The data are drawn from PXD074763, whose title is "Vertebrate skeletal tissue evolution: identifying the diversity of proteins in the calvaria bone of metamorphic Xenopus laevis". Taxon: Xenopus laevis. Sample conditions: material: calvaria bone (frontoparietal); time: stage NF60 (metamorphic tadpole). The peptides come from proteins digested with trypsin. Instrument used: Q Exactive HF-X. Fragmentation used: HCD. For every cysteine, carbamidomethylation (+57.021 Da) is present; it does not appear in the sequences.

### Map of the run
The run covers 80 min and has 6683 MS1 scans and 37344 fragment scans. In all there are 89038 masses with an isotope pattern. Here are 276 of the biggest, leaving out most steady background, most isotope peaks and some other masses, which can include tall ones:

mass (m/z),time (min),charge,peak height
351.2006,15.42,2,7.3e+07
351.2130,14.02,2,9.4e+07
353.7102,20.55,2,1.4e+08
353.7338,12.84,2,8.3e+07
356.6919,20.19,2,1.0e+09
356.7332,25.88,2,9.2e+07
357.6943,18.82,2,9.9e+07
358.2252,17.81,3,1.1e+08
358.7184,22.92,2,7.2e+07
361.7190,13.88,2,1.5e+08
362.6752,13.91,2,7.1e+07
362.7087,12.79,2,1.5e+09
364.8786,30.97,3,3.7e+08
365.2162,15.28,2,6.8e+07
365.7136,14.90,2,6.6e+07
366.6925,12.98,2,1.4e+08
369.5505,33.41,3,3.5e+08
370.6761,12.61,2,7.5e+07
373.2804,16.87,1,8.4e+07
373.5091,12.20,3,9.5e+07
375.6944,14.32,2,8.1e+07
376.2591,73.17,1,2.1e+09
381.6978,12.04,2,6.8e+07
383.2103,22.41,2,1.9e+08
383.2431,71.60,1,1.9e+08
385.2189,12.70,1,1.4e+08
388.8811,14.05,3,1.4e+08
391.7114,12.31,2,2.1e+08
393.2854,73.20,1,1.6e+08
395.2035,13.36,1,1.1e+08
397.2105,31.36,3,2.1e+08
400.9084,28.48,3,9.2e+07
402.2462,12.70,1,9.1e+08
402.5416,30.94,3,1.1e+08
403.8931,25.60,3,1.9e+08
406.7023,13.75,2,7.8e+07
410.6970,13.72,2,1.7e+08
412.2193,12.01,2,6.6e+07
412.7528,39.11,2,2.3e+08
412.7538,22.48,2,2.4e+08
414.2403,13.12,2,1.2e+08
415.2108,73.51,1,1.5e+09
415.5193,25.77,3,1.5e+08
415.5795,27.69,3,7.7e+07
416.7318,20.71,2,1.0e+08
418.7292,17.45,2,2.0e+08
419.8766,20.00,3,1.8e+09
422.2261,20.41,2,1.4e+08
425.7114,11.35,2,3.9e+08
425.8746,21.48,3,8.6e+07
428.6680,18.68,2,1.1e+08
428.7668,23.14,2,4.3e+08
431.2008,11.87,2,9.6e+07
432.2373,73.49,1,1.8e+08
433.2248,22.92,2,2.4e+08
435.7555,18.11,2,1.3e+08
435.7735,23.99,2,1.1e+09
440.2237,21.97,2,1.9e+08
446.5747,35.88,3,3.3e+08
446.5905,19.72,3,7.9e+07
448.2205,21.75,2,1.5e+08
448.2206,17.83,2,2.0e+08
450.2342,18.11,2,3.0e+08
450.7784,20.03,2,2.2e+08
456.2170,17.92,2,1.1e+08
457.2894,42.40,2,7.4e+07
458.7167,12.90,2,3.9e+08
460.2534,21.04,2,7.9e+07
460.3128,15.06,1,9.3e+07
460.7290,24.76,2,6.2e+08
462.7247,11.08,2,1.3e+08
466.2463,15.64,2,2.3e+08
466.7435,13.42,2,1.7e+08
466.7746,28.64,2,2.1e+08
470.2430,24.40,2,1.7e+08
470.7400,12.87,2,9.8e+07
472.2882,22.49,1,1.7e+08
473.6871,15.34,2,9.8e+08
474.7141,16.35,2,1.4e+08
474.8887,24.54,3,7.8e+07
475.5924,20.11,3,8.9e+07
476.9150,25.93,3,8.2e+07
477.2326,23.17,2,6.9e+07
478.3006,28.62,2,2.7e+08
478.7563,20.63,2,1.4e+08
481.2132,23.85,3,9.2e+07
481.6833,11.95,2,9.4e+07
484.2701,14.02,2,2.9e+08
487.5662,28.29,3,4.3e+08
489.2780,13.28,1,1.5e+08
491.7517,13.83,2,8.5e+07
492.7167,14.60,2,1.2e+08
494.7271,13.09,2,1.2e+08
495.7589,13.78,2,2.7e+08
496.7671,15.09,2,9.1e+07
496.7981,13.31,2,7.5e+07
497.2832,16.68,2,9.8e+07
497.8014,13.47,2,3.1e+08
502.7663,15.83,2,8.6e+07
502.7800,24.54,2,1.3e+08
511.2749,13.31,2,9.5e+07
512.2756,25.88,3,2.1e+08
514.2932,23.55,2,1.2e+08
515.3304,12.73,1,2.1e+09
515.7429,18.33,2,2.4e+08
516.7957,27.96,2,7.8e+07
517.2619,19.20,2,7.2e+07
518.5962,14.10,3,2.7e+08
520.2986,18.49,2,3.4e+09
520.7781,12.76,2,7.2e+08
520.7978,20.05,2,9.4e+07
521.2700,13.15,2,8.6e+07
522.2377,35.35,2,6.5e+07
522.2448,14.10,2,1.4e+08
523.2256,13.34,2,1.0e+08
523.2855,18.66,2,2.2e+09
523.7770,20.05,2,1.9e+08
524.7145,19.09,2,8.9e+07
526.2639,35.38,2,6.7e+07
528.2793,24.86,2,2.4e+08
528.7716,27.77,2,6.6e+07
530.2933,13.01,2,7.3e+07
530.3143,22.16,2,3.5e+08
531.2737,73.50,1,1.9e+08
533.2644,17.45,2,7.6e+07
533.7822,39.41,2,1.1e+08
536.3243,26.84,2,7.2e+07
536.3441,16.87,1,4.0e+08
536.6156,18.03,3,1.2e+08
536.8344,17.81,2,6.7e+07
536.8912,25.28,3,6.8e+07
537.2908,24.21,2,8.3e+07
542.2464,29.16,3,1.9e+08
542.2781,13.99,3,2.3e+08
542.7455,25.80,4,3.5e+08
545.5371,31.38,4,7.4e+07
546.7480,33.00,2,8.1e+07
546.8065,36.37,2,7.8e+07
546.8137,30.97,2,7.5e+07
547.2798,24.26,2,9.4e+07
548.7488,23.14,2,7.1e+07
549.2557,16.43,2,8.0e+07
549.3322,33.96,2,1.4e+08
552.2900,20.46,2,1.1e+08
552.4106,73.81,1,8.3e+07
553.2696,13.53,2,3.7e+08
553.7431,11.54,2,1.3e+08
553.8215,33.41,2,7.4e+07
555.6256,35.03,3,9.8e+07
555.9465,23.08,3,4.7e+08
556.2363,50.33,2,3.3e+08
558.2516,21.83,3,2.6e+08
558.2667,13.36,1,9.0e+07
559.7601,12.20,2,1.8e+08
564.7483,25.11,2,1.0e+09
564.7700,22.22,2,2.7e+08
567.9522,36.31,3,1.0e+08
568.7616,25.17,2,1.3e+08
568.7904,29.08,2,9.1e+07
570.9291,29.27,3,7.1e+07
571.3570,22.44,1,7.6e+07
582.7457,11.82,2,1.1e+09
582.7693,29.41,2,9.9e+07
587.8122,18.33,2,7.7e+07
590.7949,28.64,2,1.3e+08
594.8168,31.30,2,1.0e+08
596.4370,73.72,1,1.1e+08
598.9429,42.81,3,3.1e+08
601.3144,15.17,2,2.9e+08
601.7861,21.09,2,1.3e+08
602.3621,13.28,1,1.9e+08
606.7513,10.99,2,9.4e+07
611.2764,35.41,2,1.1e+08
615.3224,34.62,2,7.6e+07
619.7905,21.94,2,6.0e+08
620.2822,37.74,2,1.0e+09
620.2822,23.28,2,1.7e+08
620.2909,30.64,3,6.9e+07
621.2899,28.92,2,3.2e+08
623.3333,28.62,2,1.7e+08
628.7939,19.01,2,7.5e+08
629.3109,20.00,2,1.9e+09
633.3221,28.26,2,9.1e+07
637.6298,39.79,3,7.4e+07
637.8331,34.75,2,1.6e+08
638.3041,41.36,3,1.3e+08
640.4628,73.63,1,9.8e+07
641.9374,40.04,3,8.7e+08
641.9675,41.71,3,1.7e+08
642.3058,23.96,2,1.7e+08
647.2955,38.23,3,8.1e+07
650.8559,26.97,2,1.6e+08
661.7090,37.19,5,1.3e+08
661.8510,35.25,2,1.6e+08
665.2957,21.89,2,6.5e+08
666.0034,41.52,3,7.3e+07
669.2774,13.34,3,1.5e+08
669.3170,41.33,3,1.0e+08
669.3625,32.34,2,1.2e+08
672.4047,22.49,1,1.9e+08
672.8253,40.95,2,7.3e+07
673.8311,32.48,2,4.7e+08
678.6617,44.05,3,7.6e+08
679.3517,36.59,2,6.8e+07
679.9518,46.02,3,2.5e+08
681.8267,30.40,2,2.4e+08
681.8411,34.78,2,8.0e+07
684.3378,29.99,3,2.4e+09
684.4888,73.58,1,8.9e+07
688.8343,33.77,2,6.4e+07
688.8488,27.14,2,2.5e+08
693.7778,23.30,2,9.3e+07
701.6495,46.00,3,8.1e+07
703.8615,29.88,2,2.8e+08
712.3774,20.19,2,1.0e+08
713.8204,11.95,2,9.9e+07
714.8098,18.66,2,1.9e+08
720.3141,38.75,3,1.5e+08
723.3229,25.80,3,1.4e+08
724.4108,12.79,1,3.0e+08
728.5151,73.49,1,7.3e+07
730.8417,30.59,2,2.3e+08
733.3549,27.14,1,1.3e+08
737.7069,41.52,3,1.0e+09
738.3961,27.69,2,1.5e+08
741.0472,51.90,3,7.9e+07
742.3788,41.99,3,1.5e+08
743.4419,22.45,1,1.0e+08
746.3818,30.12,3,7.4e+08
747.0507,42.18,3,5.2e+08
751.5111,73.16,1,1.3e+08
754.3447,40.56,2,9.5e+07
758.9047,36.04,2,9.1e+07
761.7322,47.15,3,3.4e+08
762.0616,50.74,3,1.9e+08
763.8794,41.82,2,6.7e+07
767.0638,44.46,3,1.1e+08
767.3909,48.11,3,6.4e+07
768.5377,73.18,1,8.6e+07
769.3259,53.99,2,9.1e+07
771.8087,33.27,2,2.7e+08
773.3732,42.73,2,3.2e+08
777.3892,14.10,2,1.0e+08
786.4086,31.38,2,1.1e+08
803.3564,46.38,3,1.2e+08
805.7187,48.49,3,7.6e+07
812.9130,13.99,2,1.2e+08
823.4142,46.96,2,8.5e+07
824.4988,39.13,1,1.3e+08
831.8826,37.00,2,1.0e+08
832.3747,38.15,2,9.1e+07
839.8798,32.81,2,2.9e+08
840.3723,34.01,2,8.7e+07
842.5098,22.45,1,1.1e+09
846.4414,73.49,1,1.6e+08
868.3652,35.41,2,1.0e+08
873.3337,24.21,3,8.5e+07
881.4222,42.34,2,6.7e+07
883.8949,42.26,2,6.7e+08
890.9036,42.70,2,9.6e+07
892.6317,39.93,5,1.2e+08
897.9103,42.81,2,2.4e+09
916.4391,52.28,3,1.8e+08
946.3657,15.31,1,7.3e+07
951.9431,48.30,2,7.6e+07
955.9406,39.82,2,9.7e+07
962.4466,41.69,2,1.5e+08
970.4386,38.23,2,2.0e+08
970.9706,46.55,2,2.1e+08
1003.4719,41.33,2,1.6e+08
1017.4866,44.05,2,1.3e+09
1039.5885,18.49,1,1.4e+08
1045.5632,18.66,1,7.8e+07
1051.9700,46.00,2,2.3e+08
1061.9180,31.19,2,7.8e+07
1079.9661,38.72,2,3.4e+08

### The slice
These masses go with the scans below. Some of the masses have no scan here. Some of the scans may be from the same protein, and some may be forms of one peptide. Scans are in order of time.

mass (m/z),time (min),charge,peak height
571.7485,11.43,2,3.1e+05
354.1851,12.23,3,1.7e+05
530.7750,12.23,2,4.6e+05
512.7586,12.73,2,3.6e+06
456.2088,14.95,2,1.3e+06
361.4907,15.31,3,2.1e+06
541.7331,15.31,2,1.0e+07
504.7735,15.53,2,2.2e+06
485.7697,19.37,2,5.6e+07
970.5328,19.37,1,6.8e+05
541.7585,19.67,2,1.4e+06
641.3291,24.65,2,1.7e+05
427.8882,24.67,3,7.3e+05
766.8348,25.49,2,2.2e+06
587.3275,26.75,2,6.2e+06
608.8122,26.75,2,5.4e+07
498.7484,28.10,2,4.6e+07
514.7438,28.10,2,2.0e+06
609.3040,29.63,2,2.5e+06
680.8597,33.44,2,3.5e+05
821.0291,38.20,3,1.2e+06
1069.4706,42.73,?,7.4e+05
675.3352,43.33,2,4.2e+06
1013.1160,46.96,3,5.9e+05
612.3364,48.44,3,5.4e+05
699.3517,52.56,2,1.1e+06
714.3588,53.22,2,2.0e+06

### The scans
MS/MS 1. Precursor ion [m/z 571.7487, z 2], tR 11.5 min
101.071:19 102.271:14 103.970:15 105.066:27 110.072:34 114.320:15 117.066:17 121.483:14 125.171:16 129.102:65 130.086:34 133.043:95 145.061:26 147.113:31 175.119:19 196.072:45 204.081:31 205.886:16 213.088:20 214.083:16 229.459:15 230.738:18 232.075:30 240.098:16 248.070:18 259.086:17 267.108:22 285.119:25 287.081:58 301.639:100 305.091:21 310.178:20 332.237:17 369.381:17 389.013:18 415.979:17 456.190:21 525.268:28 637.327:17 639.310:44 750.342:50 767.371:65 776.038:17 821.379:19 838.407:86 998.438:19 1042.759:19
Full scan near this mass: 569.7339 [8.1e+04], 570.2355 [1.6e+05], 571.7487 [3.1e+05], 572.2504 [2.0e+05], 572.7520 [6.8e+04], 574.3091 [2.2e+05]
Rank 1: GSCAQNTNYK
Confidence: secure
What each peak is:
mz,ion
101.071,Imm-Q
117.066,a2
129.102,y1-H2O
130.086,y1-NH3
133.043,Imm-C(cam)
145.061,b2
147.113,y1
287.081,b3-H2O
305.091,b3
310.178,y2
525.268,y4
639.310,y5
750.342,y6-NH3
767.371,y6
821.379,y7-NH3
838.407,y7
998.438,y8

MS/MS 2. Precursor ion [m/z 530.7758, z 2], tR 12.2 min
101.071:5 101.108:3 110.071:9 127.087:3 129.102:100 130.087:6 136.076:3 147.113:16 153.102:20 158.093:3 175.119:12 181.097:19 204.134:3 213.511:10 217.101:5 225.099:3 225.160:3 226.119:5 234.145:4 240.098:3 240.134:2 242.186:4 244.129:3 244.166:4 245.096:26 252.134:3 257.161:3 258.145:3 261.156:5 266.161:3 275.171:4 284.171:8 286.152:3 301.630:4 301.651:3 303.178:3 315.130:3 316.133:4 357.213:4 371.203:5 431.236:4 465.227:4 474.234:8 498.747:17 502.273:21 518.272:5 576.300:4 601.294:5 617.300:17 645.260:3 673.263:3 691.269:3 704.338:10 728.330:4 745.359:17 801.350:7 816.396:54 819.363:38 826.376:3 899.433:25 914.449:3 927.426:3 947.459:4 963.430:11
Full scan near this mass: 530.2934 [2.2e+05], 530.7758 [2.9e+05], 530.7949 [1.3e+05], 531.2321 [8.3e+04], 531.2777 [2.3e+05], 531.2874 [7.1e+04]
Rank 1: LKDGEFSHK
Confidence: secure
What each peak is:
mz,ion
101.108,Imm-K
110.071,Imm-H
129.102,y1-H2O
130.087,y1-NH3
147.113,y1
225.160,b2-NH3
242.186,b2
266.161,y2-H2O
284.171,y2
357.213,b3
371.203,y3
465.227,y8-H2O 2+
474.234,y8 2+
518.272,y4
704.338,y6
801.350,y7-H2O
819.363,y7
947.459,y8

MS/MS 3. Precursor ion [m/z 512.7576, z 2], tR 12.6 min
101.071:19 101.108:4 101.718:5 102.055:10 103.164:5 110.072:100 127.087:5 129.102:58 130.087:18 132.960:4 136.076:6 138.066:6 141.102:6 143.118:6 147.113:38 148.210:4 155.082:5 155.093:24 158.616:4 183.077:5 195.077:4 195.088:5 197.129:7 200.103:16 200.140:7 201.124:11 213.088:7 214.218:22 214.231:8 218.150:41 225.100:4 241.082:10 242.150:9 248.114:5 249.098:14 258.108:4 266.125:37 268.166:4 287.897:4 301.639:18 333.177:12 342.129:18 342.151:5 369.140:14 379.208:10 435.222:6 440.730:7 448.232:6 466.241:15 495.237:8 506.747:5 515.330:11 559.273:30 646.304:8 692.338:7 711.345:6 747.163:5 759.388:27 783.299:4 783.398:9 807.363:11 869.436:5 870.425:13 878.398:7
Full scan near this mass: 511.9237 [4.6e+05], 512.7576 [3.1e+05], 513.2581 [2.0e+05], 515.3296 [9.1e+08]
Rank 1: HQLSPEDAK
Confidence: secure
What each peak is:
mz,ion
101.071,Imm-Q
101.108,Imm-K
102.055,Imm-E
110.072,Imm-H
129.102,y1-H2O
130.087,y1-NH3
147.113,y1
200.140,y2-H2O
201.124,y2-NH3
218.150,y2
242.150,int(QL)
248.114,b2-H2O
249.098,b2-NH3
266.125,b2
333.177,y3
342.129,int(PED)
379.208,b3
435.222,y8-H2O 2+
448.232,b4-H2O
466.241,b4
559.273,y5
646.304,y6
692.338,b6
759.388,y7
807.363,b7
869.436,y8-H2O
870.425,y8-NH3
878.398,b8

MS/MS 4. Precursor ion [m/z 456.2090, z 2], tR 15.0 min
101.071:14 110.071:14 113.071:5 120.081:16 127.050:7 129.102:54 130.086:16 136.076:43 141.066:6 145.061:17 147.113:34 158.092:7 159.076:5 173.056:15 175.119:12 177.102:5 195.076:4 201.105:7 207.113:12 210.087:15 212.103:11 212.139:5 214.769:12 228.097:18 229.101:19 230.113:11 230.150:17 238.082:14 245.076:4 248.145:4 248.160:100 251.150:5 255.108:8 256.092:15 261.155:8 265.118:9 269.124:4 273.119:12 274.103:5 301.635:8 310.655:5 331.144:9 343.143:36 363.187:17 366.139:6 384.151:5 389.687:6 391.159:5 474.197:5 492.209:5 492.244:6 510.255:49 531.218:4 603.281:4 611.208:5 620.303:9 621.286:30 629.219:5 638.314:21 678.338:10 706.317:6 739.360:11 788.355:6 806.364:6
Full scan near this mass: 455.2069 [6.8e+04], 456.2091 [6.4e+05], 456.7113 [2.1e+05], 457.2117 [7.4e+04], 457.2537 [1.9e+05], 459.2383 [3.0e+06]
Rank 1: DGTQFDTK
Confidence: secure
What each peak is:
mz,ion
101.071,Imm-Q
120.081,Imm-F
129.102,y1-H2O
130.086,y1-NH3
141.066,int(GT-H2O)
145.061,a2
147.113,y1
159.076,int(GT)
173.056,b2
212.103,int(TQ-H2O)
230.113,int(TQ)
230.150,y2-H2O
248.160,y2
256.092,b3-H2O
274.103,b3
310.655,y5-H2O 2+
363.187,y3
384.151,b4-H2O
389.687,y7-H2O 2+
391.159,int(QFD)
492.209,int(TQFD)
492.244,y4-H2O
510.255,y4
531.218,b5-H2O
620.303,y5-H2O
621.286,y5-NH3
638.314,y5
739.360,y6

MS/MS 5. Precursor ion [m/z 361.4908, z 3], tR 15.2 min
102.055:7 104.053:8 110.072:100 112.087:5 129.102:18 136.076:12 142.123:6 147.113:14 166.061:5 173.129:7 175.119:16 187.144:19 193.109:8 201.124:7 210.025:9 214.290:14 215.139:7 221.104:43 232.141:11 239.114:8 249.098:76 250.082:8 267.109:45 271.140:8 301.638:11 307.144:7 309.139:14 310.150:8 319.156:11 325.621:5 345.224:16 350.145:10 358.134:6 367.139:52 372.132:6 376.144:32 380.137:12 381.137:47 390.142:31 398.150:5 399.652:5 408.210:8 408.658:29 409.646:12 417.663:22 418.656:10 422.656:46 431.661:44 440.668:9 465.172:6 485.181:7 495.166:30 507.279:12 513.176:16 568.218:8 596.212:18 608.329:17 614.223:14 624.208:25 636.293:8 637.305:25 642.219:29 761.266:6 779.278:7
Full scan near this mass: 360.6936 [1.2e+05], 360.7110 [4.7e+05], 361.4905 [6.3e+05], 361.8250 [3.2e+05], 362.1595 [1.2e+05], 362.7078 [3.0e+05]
Rank 1: EHMDEHTLA
Confidence: probable
What each peak is:
mz,ion
102.055,a1
104.053,Imm-M
110.072,Imm-H
187.144,int(TL-CO)
215.139,int(TL)
239.114,a2
249.098,b2-H2O
267.109,b2
380.137,b3-H2O
381.137,b6-H2O 2+
390.142,b6 2+
398.150,b3
431.661,b7-H2O 2+
440.668,b7 2+
485.181,a4
495.166,b4-H2O
513.176,b4
614.223,a5
624.208,b5-H2O
642.219,b5
761.266,b6-H2O
779.278,b6

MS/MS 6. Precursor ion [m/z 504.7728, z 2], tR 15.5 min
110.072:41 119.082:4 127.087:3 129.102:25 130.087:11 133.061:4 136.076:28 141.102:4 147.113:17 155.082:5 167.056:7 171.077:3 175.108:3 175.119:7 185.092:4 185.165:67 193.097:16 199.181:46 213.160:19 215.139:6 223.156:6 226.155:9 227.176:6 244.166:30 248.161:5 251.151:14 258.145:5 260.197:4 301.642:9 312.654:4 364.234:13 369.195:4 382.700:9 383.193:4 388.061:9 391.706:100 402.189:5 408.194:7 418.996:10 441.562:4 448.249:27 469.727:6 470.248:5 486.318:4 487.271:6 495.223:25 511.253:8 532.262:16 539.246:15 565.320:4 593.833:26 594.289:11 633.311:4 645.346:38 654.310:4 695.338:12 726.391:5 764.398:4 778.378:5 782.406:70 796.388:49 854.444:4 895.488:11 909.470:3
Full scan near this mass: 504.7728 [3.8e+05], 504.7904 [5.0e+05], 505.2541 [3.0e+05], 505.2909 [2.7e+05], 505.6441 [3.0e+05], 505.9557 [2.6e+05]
Rank 1: VITTVSCTK
Confidence: secure
What each peak is:
mz,ion
129.102,y1-H2O
130.087,y1-NH3
147.113,y1
185.165,a2
213.160,b2
248.161,y2
408.194,y3
495.223,y4
594.289,y5
695.338,y6
778.378,y7-H2O
796.388,y7
909.470,y8

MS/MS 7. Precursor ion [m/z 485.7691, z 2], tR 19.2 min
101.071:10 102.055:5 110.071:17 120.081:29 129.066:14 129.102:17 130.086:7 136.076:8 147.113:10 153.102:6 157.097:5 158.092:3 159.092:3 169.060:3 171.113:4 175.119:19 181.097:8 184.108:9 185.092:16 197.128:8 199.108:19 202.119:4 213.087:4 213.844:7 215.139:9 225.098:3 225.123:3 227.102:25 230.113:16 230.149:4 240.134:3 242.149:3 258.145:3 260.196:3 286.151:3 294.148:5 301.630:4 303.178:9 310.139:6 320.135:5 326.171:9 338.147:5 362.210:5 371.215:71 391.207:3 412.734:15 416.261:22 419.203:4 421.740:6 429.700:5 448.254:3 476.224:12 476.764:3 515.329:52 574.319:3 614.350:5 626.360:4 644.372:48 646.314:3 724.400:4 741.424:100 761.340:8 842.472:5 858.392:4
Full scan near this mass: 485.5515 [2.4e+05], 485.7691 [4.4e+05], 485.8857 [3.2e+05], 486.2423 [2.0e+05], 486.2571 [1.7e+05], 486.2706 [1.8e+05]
Rank 1: GATPEVLQR
Confidence: secure
What each peak is:
mz,ion
101.071,a2
102.055,Imm-E
129.066,b2
158.092,y1-NH3
171.113,int(TP-CO)
175.119,y1
181.097,int(TP-H2O)
199.108,int(TP)
202.119,a3
227.102,int(PE)
230.113,b3
242.149,int(LQ)
286.151,y2-NH3
303.178,y2
326.171,int(PEV)
362.210,y6-H2O 2+
371.215,y6 2+
412.734,y7-H2O 2+
416.261,y3
421.740,y7 2+
448.254,y8-H2O 2+
476.764,parent-H2O 2+
515.329,y4
626.360,y5-H2O
644.372,y5
724.400,y6-NH3
741.424,y6
842.472,y7

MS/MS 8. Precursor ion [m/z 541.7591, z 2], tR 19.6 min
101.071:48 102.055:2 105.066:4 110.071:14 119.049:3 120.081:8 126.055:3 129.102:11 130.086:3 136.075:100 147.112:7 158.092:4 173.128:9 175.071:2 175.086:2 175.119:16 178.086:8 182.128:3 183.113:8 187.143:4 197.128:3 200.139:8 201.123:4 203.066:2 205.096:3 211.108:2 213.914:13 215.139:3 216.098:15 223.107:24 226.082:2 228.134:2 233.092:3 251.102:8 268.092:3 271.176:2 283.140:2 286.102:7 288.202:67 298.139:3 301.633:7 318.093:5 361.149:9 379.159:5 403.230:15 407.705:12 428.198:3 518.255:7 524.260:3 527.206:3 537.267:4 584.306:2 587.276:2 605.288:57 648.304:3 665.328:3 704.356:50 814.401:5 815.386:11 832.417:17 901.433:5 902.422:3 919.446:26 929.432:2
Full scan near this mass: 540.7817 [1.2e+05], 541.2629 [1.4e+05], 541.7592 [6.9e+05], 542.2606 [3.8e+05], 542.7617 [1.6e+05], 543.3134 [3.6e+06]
Rank 1: YSQVSDDLR
Confidence: secure
What each peak is:
mz,ion
101.071,Imm-Q
136.075,Imm-Y
158.092,y1-NH3
175.071,int(SD-CO)
175.119,y1
200.139,int(QV-CO)
203.066,int(SD)
216.098,int(SQ)
223.107,a2
228.134,int(QV)
233.092,b2-H2O
251.102,b2
271.176,y2-NH3
288.202,y2
318.093,int(SDD)
361.149,b3-H2O
379.159,b3
403.230,y3
407.705,y7-H2O 2+
518.255,y4
587.276,y5-H2O
605.288,y5
704.356,y6
814.401,y7-H2O
815.386,y7-NH3
832.417,y7
901.433,y8-H2O
902.422,y8-NH3
919.446,y8

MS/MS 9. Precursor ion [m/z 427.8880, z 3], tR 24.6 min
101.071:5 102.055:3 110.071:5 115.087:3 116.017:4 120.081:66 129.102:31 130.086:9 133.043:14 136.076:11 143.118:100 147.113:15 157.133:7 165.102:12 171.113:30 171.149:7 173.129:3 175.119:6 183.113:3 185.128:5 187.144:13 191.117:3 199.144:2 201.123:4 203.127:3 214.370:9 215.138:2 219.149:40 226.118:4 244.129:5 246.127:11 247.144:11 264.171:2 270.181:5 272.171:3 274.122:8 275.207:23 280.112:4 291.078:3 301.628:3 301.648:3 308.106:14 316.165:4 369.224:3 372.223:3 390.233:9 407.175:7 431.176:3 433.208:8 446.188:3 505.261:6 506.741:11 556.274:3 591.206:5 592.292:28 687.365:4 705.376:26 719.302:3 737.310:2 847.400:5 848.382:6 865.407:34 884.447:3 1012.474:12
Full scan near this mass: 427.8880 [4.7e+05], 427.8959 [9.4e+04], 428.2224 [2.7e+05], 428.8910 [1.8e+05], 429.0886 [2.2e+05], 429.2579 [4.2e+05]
Rank 1: AVVFCLSDDKK
Confidence: secure
What each peak is:
mz,ion
120.081,Imm-F
129.102,y1-H2O
130.086,y1-NH3
133.043,Imm-C(cam)
143.118,a2
147.113,y1
171.113,b2
171.149,int(VV-CO)
173.129,int(LS-CO)
183.113,int(LS-H2O)
199.144,int(VV)
201.123,int(LS)
219.149,int(VF-CO)
244.129,y4-H2O 2+
246.127,int(CL-CO)
247.144,int(VF)
270.181,b3
274.122,int(CL)
275.207,y2
280.112,int(FC-CO)
308.106,int(FC)
372.223,y3-H2O
390.233,y3
407.175,int(VFC)
431.176,int(LSDD)
433.208,y7 2+
446.188,int(SDDK)
505.261,y4
506.741,y8 2+
556.274,y9 2+
592.292,y5
687.365,y6-H2O
705.376,y6
847.400,y7-H2O
848.382,y7-NH3
865.407,y7
1012.474,y8

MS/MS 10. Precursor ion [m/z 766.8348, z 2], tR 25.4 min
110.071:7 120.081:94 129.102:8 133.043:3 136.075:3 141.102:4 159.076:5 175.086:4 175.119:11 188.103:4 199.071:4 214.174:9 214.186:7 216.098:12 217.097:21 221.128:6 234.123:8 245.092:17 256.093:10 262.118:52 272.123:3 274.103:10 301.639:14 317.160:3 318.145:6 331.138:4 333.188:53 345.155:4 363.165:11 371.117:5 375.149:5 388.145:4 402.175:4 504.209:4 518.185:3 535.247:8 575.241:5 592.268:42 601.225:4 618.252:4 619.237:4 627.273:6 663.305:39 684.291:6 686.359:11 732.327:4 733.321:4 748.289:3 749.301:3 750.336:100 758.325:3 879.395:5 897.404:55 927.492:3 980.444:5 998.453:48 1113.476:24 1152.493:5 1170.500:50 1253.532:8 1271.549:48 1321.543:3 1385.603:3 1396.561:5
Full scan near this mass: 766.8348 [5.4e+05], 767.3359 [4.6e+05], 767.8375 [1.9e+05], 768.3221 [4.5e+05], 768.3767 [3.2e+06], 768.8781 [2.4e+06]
Rank 1: FNTGDTFSAGSDGTR
Confidence: secure
What each peak is:
mz,ion
120.081,Imm-F
159.076,int(TG)
175.119,y1
188.103,int(NT-CO)
216.098,int(NT)
234.123,a2
245.092,b2-NH3
256.093,int(TGD-H2O)
262.118,b2
274.103,int(TGD)
333.188,y3
345.155,b3-H2O
363.165,b3
375.149,int(TGDT)
388.145,int(NTGD)
402.175,b4-H2O
518.185,b5-NH3
535.247,y5
575.241,y6-NH3
592.268,y6
618.252,b6-H2O
619.237,b6-NH3
627.273,y13-H2O 2+
663.305,y7
684.291,y14-H2O 2+
732.327,y8-H2O
750.336,y8
758.325,parent-NH3 2+
879.395,y9-H2O
897.404,y9
980.444,y10-H2O
998.453,y10
1113.476,y11
1152.493,y12-H2O
1170.500,y12
1253.532,y13-H2O
1271.549,y13
1385.603,y14

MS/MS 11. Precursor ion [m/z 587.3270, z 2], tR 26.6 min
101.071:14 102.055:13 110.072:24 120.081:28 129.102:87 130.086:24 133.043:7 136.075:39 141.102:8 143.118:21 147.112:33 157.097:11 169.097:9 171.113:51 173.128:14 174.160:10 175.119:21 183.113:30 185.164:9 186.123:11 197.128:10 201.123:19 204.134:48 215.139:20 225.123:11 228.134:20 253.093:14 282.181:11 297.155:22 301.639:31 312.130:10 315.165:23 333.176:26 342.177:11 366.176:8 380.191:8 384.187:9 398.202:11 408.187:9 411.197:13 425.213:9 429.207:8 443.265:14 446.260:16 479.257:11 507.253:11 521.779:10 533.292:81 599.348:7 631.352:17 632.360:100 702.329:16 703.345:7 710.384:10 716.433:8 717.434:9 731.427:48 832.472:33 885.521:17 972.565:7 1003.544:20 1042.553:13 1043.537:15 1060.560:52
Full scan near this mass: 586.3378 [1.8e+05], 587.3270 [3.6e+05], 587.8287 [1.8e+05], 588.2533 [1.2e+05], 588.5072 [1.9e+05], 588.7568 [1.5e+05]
Rank 1: LGGNTVVSLEGK
Confidence: secure
What each peak is:
mz,ion
102.055,Imm-E
129.102,y1-H2O
130.086,y1-NH3
143.118,a2
147.112,y1
171.113,b2
173.128,int(TV-CO)
183.113,int(TV-H2O)
186.123,y2-H2O
201.123,int(TV)
204.134,y2
228.134,b3
315.165,y3-H2O
333.176,y3
342.177,b4
425.213,b5-H2O
446.260,y4
521.779,y11-H2O 2+
533.292,y5
632.360,y6
710.384,b8-H2O
731.427,y7
832.472,y8
1003.544,y10
1042.553,y11-H2O
1043.537,y11-NH3
1060.560,y11

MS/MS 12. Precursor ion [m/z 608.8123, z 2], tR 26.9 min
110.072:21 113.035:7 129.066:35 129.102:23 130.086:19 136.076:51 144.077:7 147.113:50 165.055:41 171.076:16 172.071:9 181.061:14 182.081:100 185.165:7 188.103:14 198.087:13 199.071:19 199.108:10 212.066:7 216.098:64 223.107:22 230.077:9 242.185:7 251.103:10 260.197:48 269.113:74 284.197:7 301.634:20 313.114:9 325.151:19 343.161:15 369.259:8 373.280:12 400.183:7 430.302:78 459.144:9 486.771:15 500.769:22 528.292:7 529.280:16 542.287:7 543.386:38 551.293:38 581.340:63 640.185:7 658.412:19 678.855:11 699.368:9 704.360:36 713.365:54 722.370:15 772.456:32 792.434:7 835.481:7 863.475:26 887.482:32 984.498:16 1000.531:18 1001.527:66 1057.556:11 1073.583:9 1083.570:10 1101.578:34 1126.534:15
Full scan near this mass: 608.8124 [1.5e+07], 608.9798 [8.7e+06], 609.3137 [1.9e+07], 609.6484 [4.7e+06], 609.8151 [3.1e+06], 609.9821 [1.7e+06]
Rank 1: TNNDNDIGLLK
Confidence: secure
What each peak is:
mz,ion
129.102,y1-H2O
130.086,y1-NH3
147.113,y1
188.103,a2
198.087,b2-H2O
199.071,b2-NH3
216.098,b2
242.185,y2-H2O
260.197,y2
284.197,int(IGL)
313.114,b3-NH3
343.161,int(NDI)
373.280,y3
400.183,int(NDIG)
430.302,y4
459.144,int(NDND)
543.386,y5
658.412,y6
772.456,y7
887.482,y8
984.498,y9-NH3
1001.527,y9

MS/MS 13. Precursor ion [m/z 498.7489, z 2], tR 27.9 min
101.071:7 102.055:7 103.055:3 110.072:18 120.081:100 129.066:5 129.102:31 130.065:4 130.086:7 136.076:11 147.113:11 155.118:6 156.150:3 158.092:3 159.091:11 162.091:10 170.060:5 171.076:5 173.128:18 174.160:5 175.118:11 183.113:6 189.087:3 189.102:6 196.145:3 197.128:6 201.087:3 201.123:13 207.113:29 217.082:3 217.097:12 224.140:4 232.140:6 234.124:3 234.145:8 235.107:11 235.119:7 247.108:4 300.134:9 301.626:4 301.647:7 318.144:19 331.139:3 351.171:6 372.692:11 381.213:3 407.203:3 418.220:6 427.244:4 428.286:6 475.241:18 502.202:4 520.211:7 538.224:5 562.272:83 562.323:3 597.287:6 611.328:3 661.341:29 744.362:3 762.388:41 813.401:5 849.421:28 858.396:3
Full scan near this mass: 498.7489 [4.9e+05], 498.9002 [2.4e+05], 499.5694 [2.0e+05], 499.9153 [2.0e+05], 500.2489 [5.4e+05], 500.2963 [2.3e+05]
Rank 1: FSTVSGWGR
Confidence: secure
What each peak is:
mz,ion
120.081,Imm-F
158.092,y1-NH3
159.091,Imm-W
171.076,int(ST-H2O)
173.128,int(TV-CO)
175.118,y1
183.113,int(TV-H2O)
189.087,int(ST)
201.123,int(TV)
207.113,a2
217.097,b2-H2O
232.140,y2
235.107,b2
318.144,b3-H2O
331.139,int(SGW)
372.692,y7-H2O 2+
418.220,y3
475.241,y4
562.272,y5
661.341,y6
762.388,y7
849.421,y8

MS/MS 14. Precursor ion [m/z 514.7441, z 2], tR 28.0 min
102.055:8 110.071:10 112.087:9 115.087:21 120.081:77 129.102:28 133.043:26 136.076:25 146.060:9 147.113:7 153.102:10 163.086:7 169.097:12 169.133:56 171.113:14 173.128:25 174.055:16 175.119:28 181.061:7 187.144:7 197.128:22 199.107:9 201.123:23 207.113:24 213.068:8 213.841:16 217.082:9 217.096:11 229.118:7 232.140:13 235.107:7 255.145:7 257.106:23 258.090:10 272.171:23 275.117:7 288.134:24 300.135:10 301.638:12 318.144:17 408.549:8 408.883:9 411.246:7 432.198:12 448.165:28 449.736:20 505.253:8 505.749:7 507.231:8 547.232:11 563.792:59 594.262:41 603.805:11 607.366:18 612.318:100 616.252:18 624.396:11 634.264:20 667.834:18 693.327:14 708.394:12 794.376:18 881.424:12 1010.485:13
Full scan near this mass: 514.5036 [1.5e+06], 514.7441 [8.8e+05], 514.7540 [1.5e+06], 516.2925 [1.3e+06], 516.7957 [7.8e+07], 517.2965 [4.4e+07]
Compared with scan 13, this peptide measures about 31.99 Da heavier. The peaks in common include scan 13's b2, y1 and y2. Shifted by that mass: that scan's y4 to 507.231, y5 to 594.262, y6 to 693.327, y7 to 794.376.
Rank 1: FSTVSGW[+31.9898]GR
Confidence: probable
What each peak is:
mz,ion
112.087,Imm-R-NH3
120.081,Imm-F
175.119,y1
207.113,a2
217.096,b2-H2O
232.140,y2
235.107,b2
318.144,b3-H2O
432.198,y3-H2O
507.231,y4
594.262,y5
693.327,y6
794.376,y7

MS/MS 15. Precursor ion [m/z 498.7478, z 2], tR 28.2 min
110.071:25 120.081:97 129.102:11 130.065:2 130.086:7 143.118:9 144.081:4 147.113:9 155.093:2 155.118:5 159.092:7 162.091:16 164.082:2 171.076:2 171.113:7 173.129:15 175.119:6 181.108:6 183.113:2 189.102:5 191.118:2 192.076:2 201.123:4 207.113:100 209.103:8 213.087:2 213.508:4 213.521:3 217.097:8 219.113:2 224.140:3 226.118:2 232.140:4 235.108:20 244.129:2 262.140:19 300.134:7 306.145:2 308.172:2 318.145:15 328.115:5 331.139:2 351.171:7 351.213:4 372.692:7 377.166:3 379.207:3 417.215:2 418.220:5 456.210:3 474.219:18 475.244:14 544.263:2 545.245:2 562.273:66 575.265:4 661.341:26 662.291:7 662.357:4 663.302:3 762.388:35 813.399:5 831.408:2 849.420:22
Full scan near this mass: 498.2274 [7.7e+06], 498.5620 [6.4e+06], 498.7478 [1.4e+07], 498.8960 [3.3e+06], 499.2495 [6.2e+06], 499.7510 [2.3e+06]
Same precursor as scan 13 and at about the same time. Recurring here: that scan's y1, y2, y3, y4, y5, y6, y7 and y8.
Rank 1: FSTVSGWGR
Confidence: secure
What each peak is:
mz,ion
120.081,Imm-F
159.092,Imm-W
173.129,int(TV-CO)
175.119,y1
183.113,int(TV-H2O)
201.123,int(TV)
207.113,a2
217.097,b2-H2O
226.118,int(VSG-H2O)
232.140,y2
235.108,b2
244.129,int(VSG)
318.145,b3-H2O
331.139,int(SGW)
372.692,y7-H2O 2+
417.215,b4-H2O
418.220,y3
475.244,y4
544.263,y5-H2O
545.245,y5-NH3
562.273,y5
661.341,y6
762.388,y7
831.408,y8-H2O
849.420,y8

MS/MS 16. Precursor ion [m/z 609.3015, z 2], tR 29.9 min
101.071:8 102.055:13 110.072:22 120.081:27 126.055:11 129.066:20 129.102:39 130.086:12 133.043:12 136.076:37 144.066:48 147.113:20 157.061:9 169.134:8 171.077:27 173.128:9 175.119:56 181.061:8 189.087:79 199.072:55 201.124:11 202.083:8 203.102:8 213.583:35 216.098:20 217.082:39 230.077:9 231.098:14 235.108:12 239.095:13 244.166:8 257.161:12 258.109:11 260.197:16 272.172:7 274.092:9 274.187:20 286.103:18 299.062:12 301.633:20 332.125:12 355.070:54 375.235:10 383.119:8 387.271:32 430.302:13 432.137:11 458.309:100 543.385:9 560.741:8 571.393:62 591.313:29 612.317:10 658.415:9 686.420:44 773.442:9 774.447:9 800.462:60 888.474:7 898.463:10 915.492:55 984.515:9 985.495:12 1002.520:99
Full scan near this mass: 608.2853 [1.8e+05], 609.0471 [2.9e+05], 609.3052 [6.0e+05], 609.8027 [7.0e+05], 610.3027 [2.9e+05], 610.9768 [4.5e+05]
Against scan 12, the neutral mass is about 0.98 Da heavier. Recurring here: that scan's b2, y1, y2, y4, y5 and y6. Shifted by that mass: that scan's y7 to 773.442, y8 to 888.474, y9 to 1002.520.
Rank 1: TNNDN[+0.9840]DIGLLK
Confidence: secure
What each peak is:
mz,ion
129.102,y1-H2O
130.086,y1-NH3
147.113,y1
199.072,b2-NH3
216.098,b2
260.197,y2
430.302,y4
543.385,y5
658.415,y6
773.442,y7
774.447,y7 13C
888.474,y8
1002.520,y9

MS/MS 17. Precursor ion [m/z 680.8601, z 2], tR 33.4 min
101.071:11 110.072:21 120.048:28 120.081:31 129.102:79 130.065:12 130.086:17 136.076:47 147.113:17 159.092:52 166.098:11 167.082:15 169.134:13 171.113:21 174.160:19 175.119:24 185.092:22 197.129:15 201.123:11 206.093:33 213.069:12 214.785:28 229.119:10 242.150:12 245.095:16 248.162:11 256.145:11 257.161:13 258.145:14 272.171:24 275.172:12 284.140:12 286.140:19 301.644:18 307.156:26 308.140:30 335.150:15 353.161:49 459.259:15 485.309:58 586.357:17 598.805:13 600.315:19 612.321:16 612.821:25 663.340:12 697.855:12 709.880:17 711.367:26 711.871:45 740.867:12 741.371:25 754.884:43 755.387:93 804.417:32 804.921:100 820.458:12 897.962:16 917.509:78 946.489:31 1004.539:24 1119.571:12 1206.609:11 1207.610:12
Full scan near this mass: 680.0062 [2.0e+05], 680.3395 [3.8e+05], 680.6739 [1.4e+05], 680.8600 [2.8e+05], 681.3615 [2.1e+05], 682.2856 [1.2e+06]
Rank 1: AGLDSPSFTPIQK
Confidence: secure
What each peak is:
mz,ion
101.071,a2
120.081,Imm-F
129.102,y1-H2O
130.086,y1-NH3
147.113,y1
242.150,b3
257.161,y2-H2O
258.145,y2-NH3
275.172,y2
286.140,int(GLD)
459.259,y8 2+
485.309,y4
586.357,y5
820.458,y7
917.509,y8
1004.539,y9
1119.571,y10

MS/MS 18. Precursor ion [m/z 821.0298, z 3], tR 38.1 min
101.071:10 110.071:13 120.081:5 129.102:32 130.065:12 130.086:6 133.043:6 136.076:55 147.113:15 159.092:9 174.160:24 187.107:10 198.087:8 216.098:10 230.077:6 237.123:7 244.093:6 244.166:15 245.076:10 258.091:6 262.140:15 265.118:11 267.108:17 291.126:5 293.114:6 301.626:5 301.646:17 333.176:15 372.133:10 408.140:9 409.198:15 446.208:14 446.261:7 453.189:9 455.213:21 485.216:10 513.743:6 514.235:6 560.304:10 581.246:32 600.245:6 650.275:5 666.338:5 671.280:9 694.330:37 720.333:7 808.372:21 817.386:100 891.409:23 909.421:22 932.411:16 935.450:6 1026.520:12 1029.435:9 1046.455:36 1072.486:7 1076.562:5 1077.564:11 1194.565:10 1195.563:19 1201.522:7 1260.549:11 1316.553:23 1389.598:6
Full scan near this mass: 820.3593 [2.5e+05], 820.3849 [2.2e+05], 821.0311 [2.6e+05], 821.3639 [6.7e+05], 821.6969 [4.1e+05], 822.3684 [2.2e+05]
Rank 1: HEWQINTYEDVNDPCNLADK
Confidence: secure
What each peak is:
mz,ion
101.071,Imm-Q
110.071,Imm-H
129.102,y1-H2O
130.086,y1-NH3
133.043,Imm-C(cam)
136.076,Imm-Y
147.113,y1
159.092,Imm-W
198.087,int(NT-H2O)
216.098,int(NT)
230.077,int(ND)
237.123,int(TY-CO)
245.076,int(ED)
258.091,int(PC)
262.140,y2
265.118,int(TY)
267.108,b2
291.126,b4 2+
293.114,int(YE)
333.176,y3
372.133,int(PCN)
408.140,int(YED)
409.198,y7 2+
446.208,b7-H2O 2+
446.261,y4
453.189,b3
455.213,b7 2+
485.216,int(PCNL)
560.304,y5
581.246,b4
666.338,a5
671.280,int(PCNLAD)
694.330,b5
720.333,y6
808.372,b6
817.386,y7
891.409,b7-H2O
909.421,b7
932.411,y8
1029.435,y9-NH3
1046.455,y9
1072.486,b8
1201.522,b9
1260.549,y11
1316.553,b10
1389.598,y12

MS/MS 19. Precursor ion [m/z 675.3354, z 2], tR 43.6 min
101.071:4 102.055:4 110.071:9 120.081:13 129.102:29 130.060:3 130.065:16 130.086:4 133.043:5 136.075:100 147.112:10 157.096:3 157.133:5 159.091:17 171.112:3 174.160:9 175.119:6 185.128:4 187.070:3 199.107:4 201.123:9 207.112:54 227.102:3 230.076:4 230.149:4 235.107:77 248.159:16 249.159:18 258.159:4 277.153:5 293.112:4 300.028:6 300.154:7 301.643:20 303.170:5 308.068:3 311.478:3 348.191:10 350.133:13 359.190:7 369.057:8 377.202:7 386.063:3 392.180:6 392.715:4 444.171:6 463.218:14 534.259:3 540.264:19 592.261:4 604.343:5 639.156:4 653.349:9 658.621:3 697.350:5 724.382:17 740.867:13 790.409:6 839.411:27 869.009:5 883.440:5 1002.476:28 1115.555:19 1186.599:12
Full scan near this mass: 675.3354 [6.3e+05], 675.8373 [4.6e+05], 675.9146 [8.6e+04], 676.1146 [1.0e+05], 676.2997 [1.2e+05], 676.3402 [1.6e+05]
Rank 1: YALYDALYETK
Confidence: secure
What each peak is:
mz,ion
102.055,Imm-E
129.102,y1-H2O
130.086,y1-NH3
136.075,Imm-Y
147.112,y1
157.133,int(AL-CO)
185.128,int(AL)
187.070,int(DA)
207.112,a2
230.149,y2-H2O
235.107,b2
248.159,y2
249.159,int(LY-CO)
277.153,int(LY)
293.112,int(YE)
300.154,int(DAL)
348.191,b3
350.133,int(YDA)
359.190,y3-H2O
377.202,y3
392.180,int(LYD)
463.218,int(ALYD)
540.264,y4
653.349,y5
724.382,y6
839.411,y7
1002.476,y8
1115.555,y9
1186.599,y10

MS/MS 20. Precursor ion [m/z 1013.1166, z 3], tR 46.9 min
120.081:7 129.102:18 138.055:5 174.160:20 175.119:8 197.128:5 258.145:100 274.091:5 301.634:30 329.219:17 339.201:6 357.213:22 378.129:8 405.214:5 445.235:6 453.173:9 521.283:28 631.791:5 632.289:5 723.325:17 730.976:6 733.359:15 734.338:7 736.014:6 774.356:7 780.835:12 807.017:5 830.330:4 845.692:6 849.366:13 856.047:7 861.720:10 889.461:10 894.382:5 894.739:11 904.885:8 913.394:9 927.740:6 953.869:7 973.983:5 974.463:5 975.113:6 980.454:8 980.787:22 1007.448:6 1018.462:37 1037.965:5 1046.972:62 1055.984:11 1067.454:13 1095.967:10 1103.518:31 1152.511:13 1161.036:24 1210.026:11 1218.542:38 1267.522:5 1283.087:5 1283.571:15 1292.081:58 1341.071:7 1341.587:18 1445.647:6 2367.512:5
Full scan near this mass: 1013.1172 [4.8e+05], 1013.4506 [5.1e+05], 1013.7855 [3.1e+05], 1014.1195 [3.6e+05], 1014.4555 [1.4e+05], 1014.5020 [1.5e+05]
Rank 1: SGLVFDDLGPIQHDNS[+79.9663]EEDRPDFQAR
Confidence: secure
What each peak is:
mz,ion
120.081,Imm-F
175.119,y1
258.145,b3
329.219,a4
339.201,b4-H2O
357.213,b4
378.129,int(FDD)
445.235,y7 2+
521.283,y4
631.791,y10 2+
632.289,y10 2+ 13C
723.325,y12-H3PO4 2+
733.359,y6
734.338,b7
780.835,y13-H3PO4 2+
849.366,y14-H3PO4 2+
889.461,y7
913.394,y15-H3PO4 2+
953.869,y15-NH3 2+
980.454,parent-H3PO4 3+
980.787,parent-H3PO4 3+ 13C
1007.448,parent-NH3 3+
1018.462,y17-H3PO4 2+
1046.972,y18-H3PO4 2+
1067.454,y17 2+
1095.967,y18 2+
1103.518,y19-H3PO4 2+
1152.511,y19 2+
1161.036,y20-H3PO4 2+
1210.026,y20 2+
1218.542,y21-H3PO4 2+
1267.522,y21 2+
1283.571,b23-H3PO4 2+
1292.081,y22-H3PO4 2+
1341.071,y22 2+
1445.647,y12-H3PO4

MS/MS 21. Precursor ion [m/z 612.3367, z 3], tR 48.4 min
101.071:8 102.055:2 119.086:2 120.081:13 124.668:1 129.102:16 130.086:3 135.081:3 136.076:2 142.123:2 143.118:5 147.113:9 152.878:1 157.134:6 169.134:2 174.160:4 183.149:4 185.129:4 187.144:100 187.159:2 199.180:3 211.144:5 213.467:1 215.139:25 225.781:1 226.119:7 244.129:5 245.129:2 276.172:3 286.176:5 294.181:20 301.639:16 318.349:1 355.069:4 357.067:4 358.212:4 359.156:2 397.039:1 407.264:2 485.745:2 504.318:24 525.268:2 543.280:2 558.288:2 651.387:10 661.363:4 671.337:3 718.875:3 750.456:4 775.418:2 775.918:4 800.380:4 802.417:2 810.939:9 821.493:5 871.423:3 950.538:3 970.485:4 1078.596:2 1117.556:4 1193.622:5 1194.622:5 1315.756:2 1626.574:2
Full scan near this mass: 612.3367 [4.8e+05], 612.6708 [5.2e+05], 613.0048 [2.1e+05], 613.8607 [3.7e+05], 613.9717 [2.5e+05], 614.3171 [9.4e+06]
Rank 1: TLALDKDQEAVFPIFK
Confidence: secure
What each peak is:
mz,ion
101.071,Imm-Q
102.055,Imm-E
120.081,Imm-F
129.102,y1-H2O
130.086,y1-NH3
147.113,y1
157.134,int(LA-CO)
183.149,int(PI-CO)
185.129,int(LA)
187.144,a2
211.144,int(PI)
215.139,b2
244.129,int(DK)
245.129,int(FP)
276.172,y2-H2O
286.176,b3
294.181,y2
358.212,int(FPI)
359.156,int(DKD)
407.264,y3
504.318,y4
543.280,b10 2+
651.387,y5
661.363,y11 2+
718.875,y12 2+
750.456,y6
775.418,y13 2+
775.918,y13 2+ 13C
802.417,y14-NH3 2+
810.939,y14 2+
821.493,y7
950.538,y8
1078.596,y9
1193.622,y10
1194.622,y10 13C

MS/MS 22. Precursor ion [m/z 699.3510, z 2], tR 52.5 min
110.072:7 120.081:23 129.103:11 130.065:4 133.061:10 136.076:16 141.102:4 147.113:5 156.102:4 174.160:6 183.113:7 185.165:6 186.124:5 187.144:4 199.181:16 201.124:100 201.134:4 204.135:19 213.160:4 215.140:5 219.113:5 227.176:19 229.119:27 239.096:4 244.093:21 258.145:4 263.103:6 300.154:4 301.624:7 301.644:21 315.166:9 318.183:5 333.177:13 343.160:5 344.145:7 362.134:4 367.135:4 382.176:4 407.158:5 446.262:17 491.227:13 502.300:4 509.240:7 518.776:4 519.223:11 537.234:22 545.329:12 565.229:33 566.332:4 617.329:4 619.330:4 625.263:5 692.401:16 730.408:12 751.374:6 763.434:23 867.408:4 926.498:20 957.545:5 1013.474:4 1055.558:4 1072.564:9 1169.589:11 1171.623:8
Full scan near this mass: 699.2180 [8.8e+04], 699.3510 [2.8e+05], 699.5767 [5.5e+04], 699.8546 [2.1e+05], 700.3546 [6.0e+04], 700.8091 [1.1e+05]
Rank 1: DIDQYAFVLEGK
Confidence: secure
What each peak is:
mz,ion
120.081,Imm-F
129.103,y1-H2O
136.076,Imm-Y
147.113,y1
185.165,int(VL-CO)
186.124,y2-H2O
201.124,a2
204.135,y2
213.160,int(VL)
219.113,int(AF)
229.119,b2
244.093,int(DQ)
300.154,int(LEG)
315.166,y3-H2O
318.183,int(AFV)
333.177,y3
344.145,b3
382.176,int(YAF)
407.158,int(DQY)
446.262,y4
518.776,y9-H2O 2+
545.329,y5
692.401,y6
763.434,y7
926.498,y8
1169.589,y10

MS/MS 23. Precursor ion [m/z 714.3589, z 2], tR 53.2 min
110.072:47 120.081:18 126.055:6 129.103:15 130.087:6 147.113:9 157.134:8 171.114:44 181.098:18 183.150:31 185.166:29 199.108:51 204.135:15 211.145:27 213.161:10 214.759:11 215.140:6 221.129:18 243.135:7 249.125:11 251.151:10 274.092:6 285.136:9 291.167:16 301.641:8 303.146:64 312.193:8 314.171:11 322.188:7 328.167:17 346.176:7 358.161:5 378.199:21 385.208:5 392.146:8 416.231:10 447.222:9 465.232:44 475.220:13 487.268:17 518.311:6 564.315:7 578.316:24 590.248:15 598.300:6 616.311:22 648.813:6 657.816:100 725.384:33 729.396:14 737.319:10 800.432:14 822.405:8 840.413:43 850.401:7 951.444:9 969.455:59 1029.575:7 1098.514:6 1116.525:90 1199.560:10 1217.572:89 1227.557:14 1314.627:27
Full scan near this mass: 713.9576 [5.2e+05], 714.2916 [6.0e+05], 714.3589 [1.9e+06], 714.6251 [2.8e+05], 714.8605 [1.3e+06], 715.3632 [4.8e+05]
Rank 1: IPTFEDFLSSSGK
Confidence: secure
What each peak is:
mz,ion
120.081,Imm-F
129.103,y1-H2O
130.087,y1-NH3
147.113,y1
171.114,int(PT-CO)
181.098,int(PT-H2O)
183.150,a2
199.108,int(PT)
204.135,y2
211.145,b2
221.129,int(TF-CO)
249.125,int(TF)
291.167,y3
312.193,b3
328.167,int(PTF-H2O)
346.176,int(PTF)
378.199,y4
392.146,int(FED)
447.222,y5-H2O
465.232,y5
475.220,int(PTFE)
578.316,y6
590.248,int(PTFED)
648.813,y12-H2O 2+
657.816,y12 2+
725.384,y7
737.319,int(PTFEDF)
822.405,y8-H2O
840.413,y8
850.401,b7
951.444,y9-H2O
969.455,y9
1098.514,y10-H2O
1116.525,y10
1199.560,y11-H2O
1217.572,y11
1314.627,y12

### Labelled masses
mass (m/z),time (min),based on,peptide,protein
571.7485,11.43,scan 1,GSCAQNTNYK,LOC398654 protein (Q08B14)
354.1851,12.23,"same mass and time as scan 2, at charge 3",LKDGEFSHK,LOC398654 protein (Q08B14)
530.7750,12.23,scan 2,LKDGEFSHK,LOC398654 protein (Q08B14)
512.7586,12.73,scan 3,HQLSPEDAK,cfl1-a
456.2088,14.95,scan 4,DGTQFDTK,LOC398654 protein (Q08B14)
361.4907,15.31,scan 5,EHMDEHTLA,Coagulation factor VII (A0A974DIP7)
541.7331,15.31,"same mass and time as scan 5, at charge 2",EHMDEHTLA,Coagulation factor VII (A0A974DIP7)
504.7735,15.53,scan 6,VITTVSCTK,LOC398654 protein (Q08B14)
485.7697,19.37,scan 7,GATPEVLQR,Coagulation factor VII (A0A974DIP7)
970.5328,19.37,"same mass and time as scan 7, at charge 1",GATPEVLQR,Coagulation factor VII (A0A974DIP7)
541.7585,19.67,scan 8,YSQVSDDLR,LOC398654 protein (Q08B14)
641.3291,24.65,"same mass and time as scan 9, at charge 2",AVVFCLSDDKK,cfl1-a
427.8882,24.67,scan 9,AVVFCLSDDKK,cfl1-a
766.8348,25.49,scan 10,FNTGDTFSAGSDGTR,LOC398654 protein (Q08B14)
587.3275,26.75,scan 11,LGGNTVVSLEGK,cfl1-a (or a close relative)
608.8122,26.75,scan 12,TNNDNDIGLLK,Coagulation factor VII (A0A974DIP7)
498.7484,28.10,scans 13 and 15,FSTVSGWGR,Coagulation factor VII (A0A974DIP7)
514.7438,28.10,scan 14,FSTVSGW[+31.9898]GR,Coagulation factor VII (A0A974DIP7)
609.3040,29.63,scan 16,TNNDN[+0.9840]DIGLLK,Coagulation factor VII (A0A974DIP7)
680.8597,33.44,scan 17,AGLDSPSFTPIQK,LOC398654 protein (Q08B14)
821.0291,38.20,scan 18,HEWQINTYEDVNDPCNLADK,cfl1-a
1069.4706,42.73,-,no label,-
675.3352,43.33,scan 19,YALYDALYETK,cfl1-a (or a close relative)
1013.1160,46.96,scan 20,SGLVFDDLGPIQHDNS[+79.9663]EEDRPDFQAR,LOC398654 protein (Q08B14)
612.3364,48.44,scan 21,TLALDKDQEAVFPIFK,LOC398654 protein (Q08B14)
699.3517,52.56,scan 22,DIDQYAFVLEGK,LOC398654 protein (Q08B14)
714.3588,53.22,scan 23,IPTFEDFLSSSGK,LOC398654 protein (Q08B14)

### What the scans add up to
- Scans 1, 2, 4, 6, 8, 10, 17, 20, 21, 22 and 23: 11 peptides of LOC398654 protein (LOC398654, Q08B14). These scans cover residues 103-111, 138-146, 193-202, 249-276, 326-334, 367-381, 397-409, 448-460, 481-488 and 492-517 of its 768 residues.
- Scans 3, 9, 11, 18 and 19: 5 peptides of Cofilin-1-A (cfl1-a, P45695). These scans cover residues 22-30, 35-45, 82-92 and 133-164 of its 168 residues. 2 of the peptides could also come from a close relative.
- Scans 5, 7, 12, 13, 14, 15 and 16: 4 peptides of Coagulation factor VII (XELAEV_18015590mg, A0A974DIP7). These scans cover residues 297-307, 338-346, 351-359 and 444-452 of its 452 residues.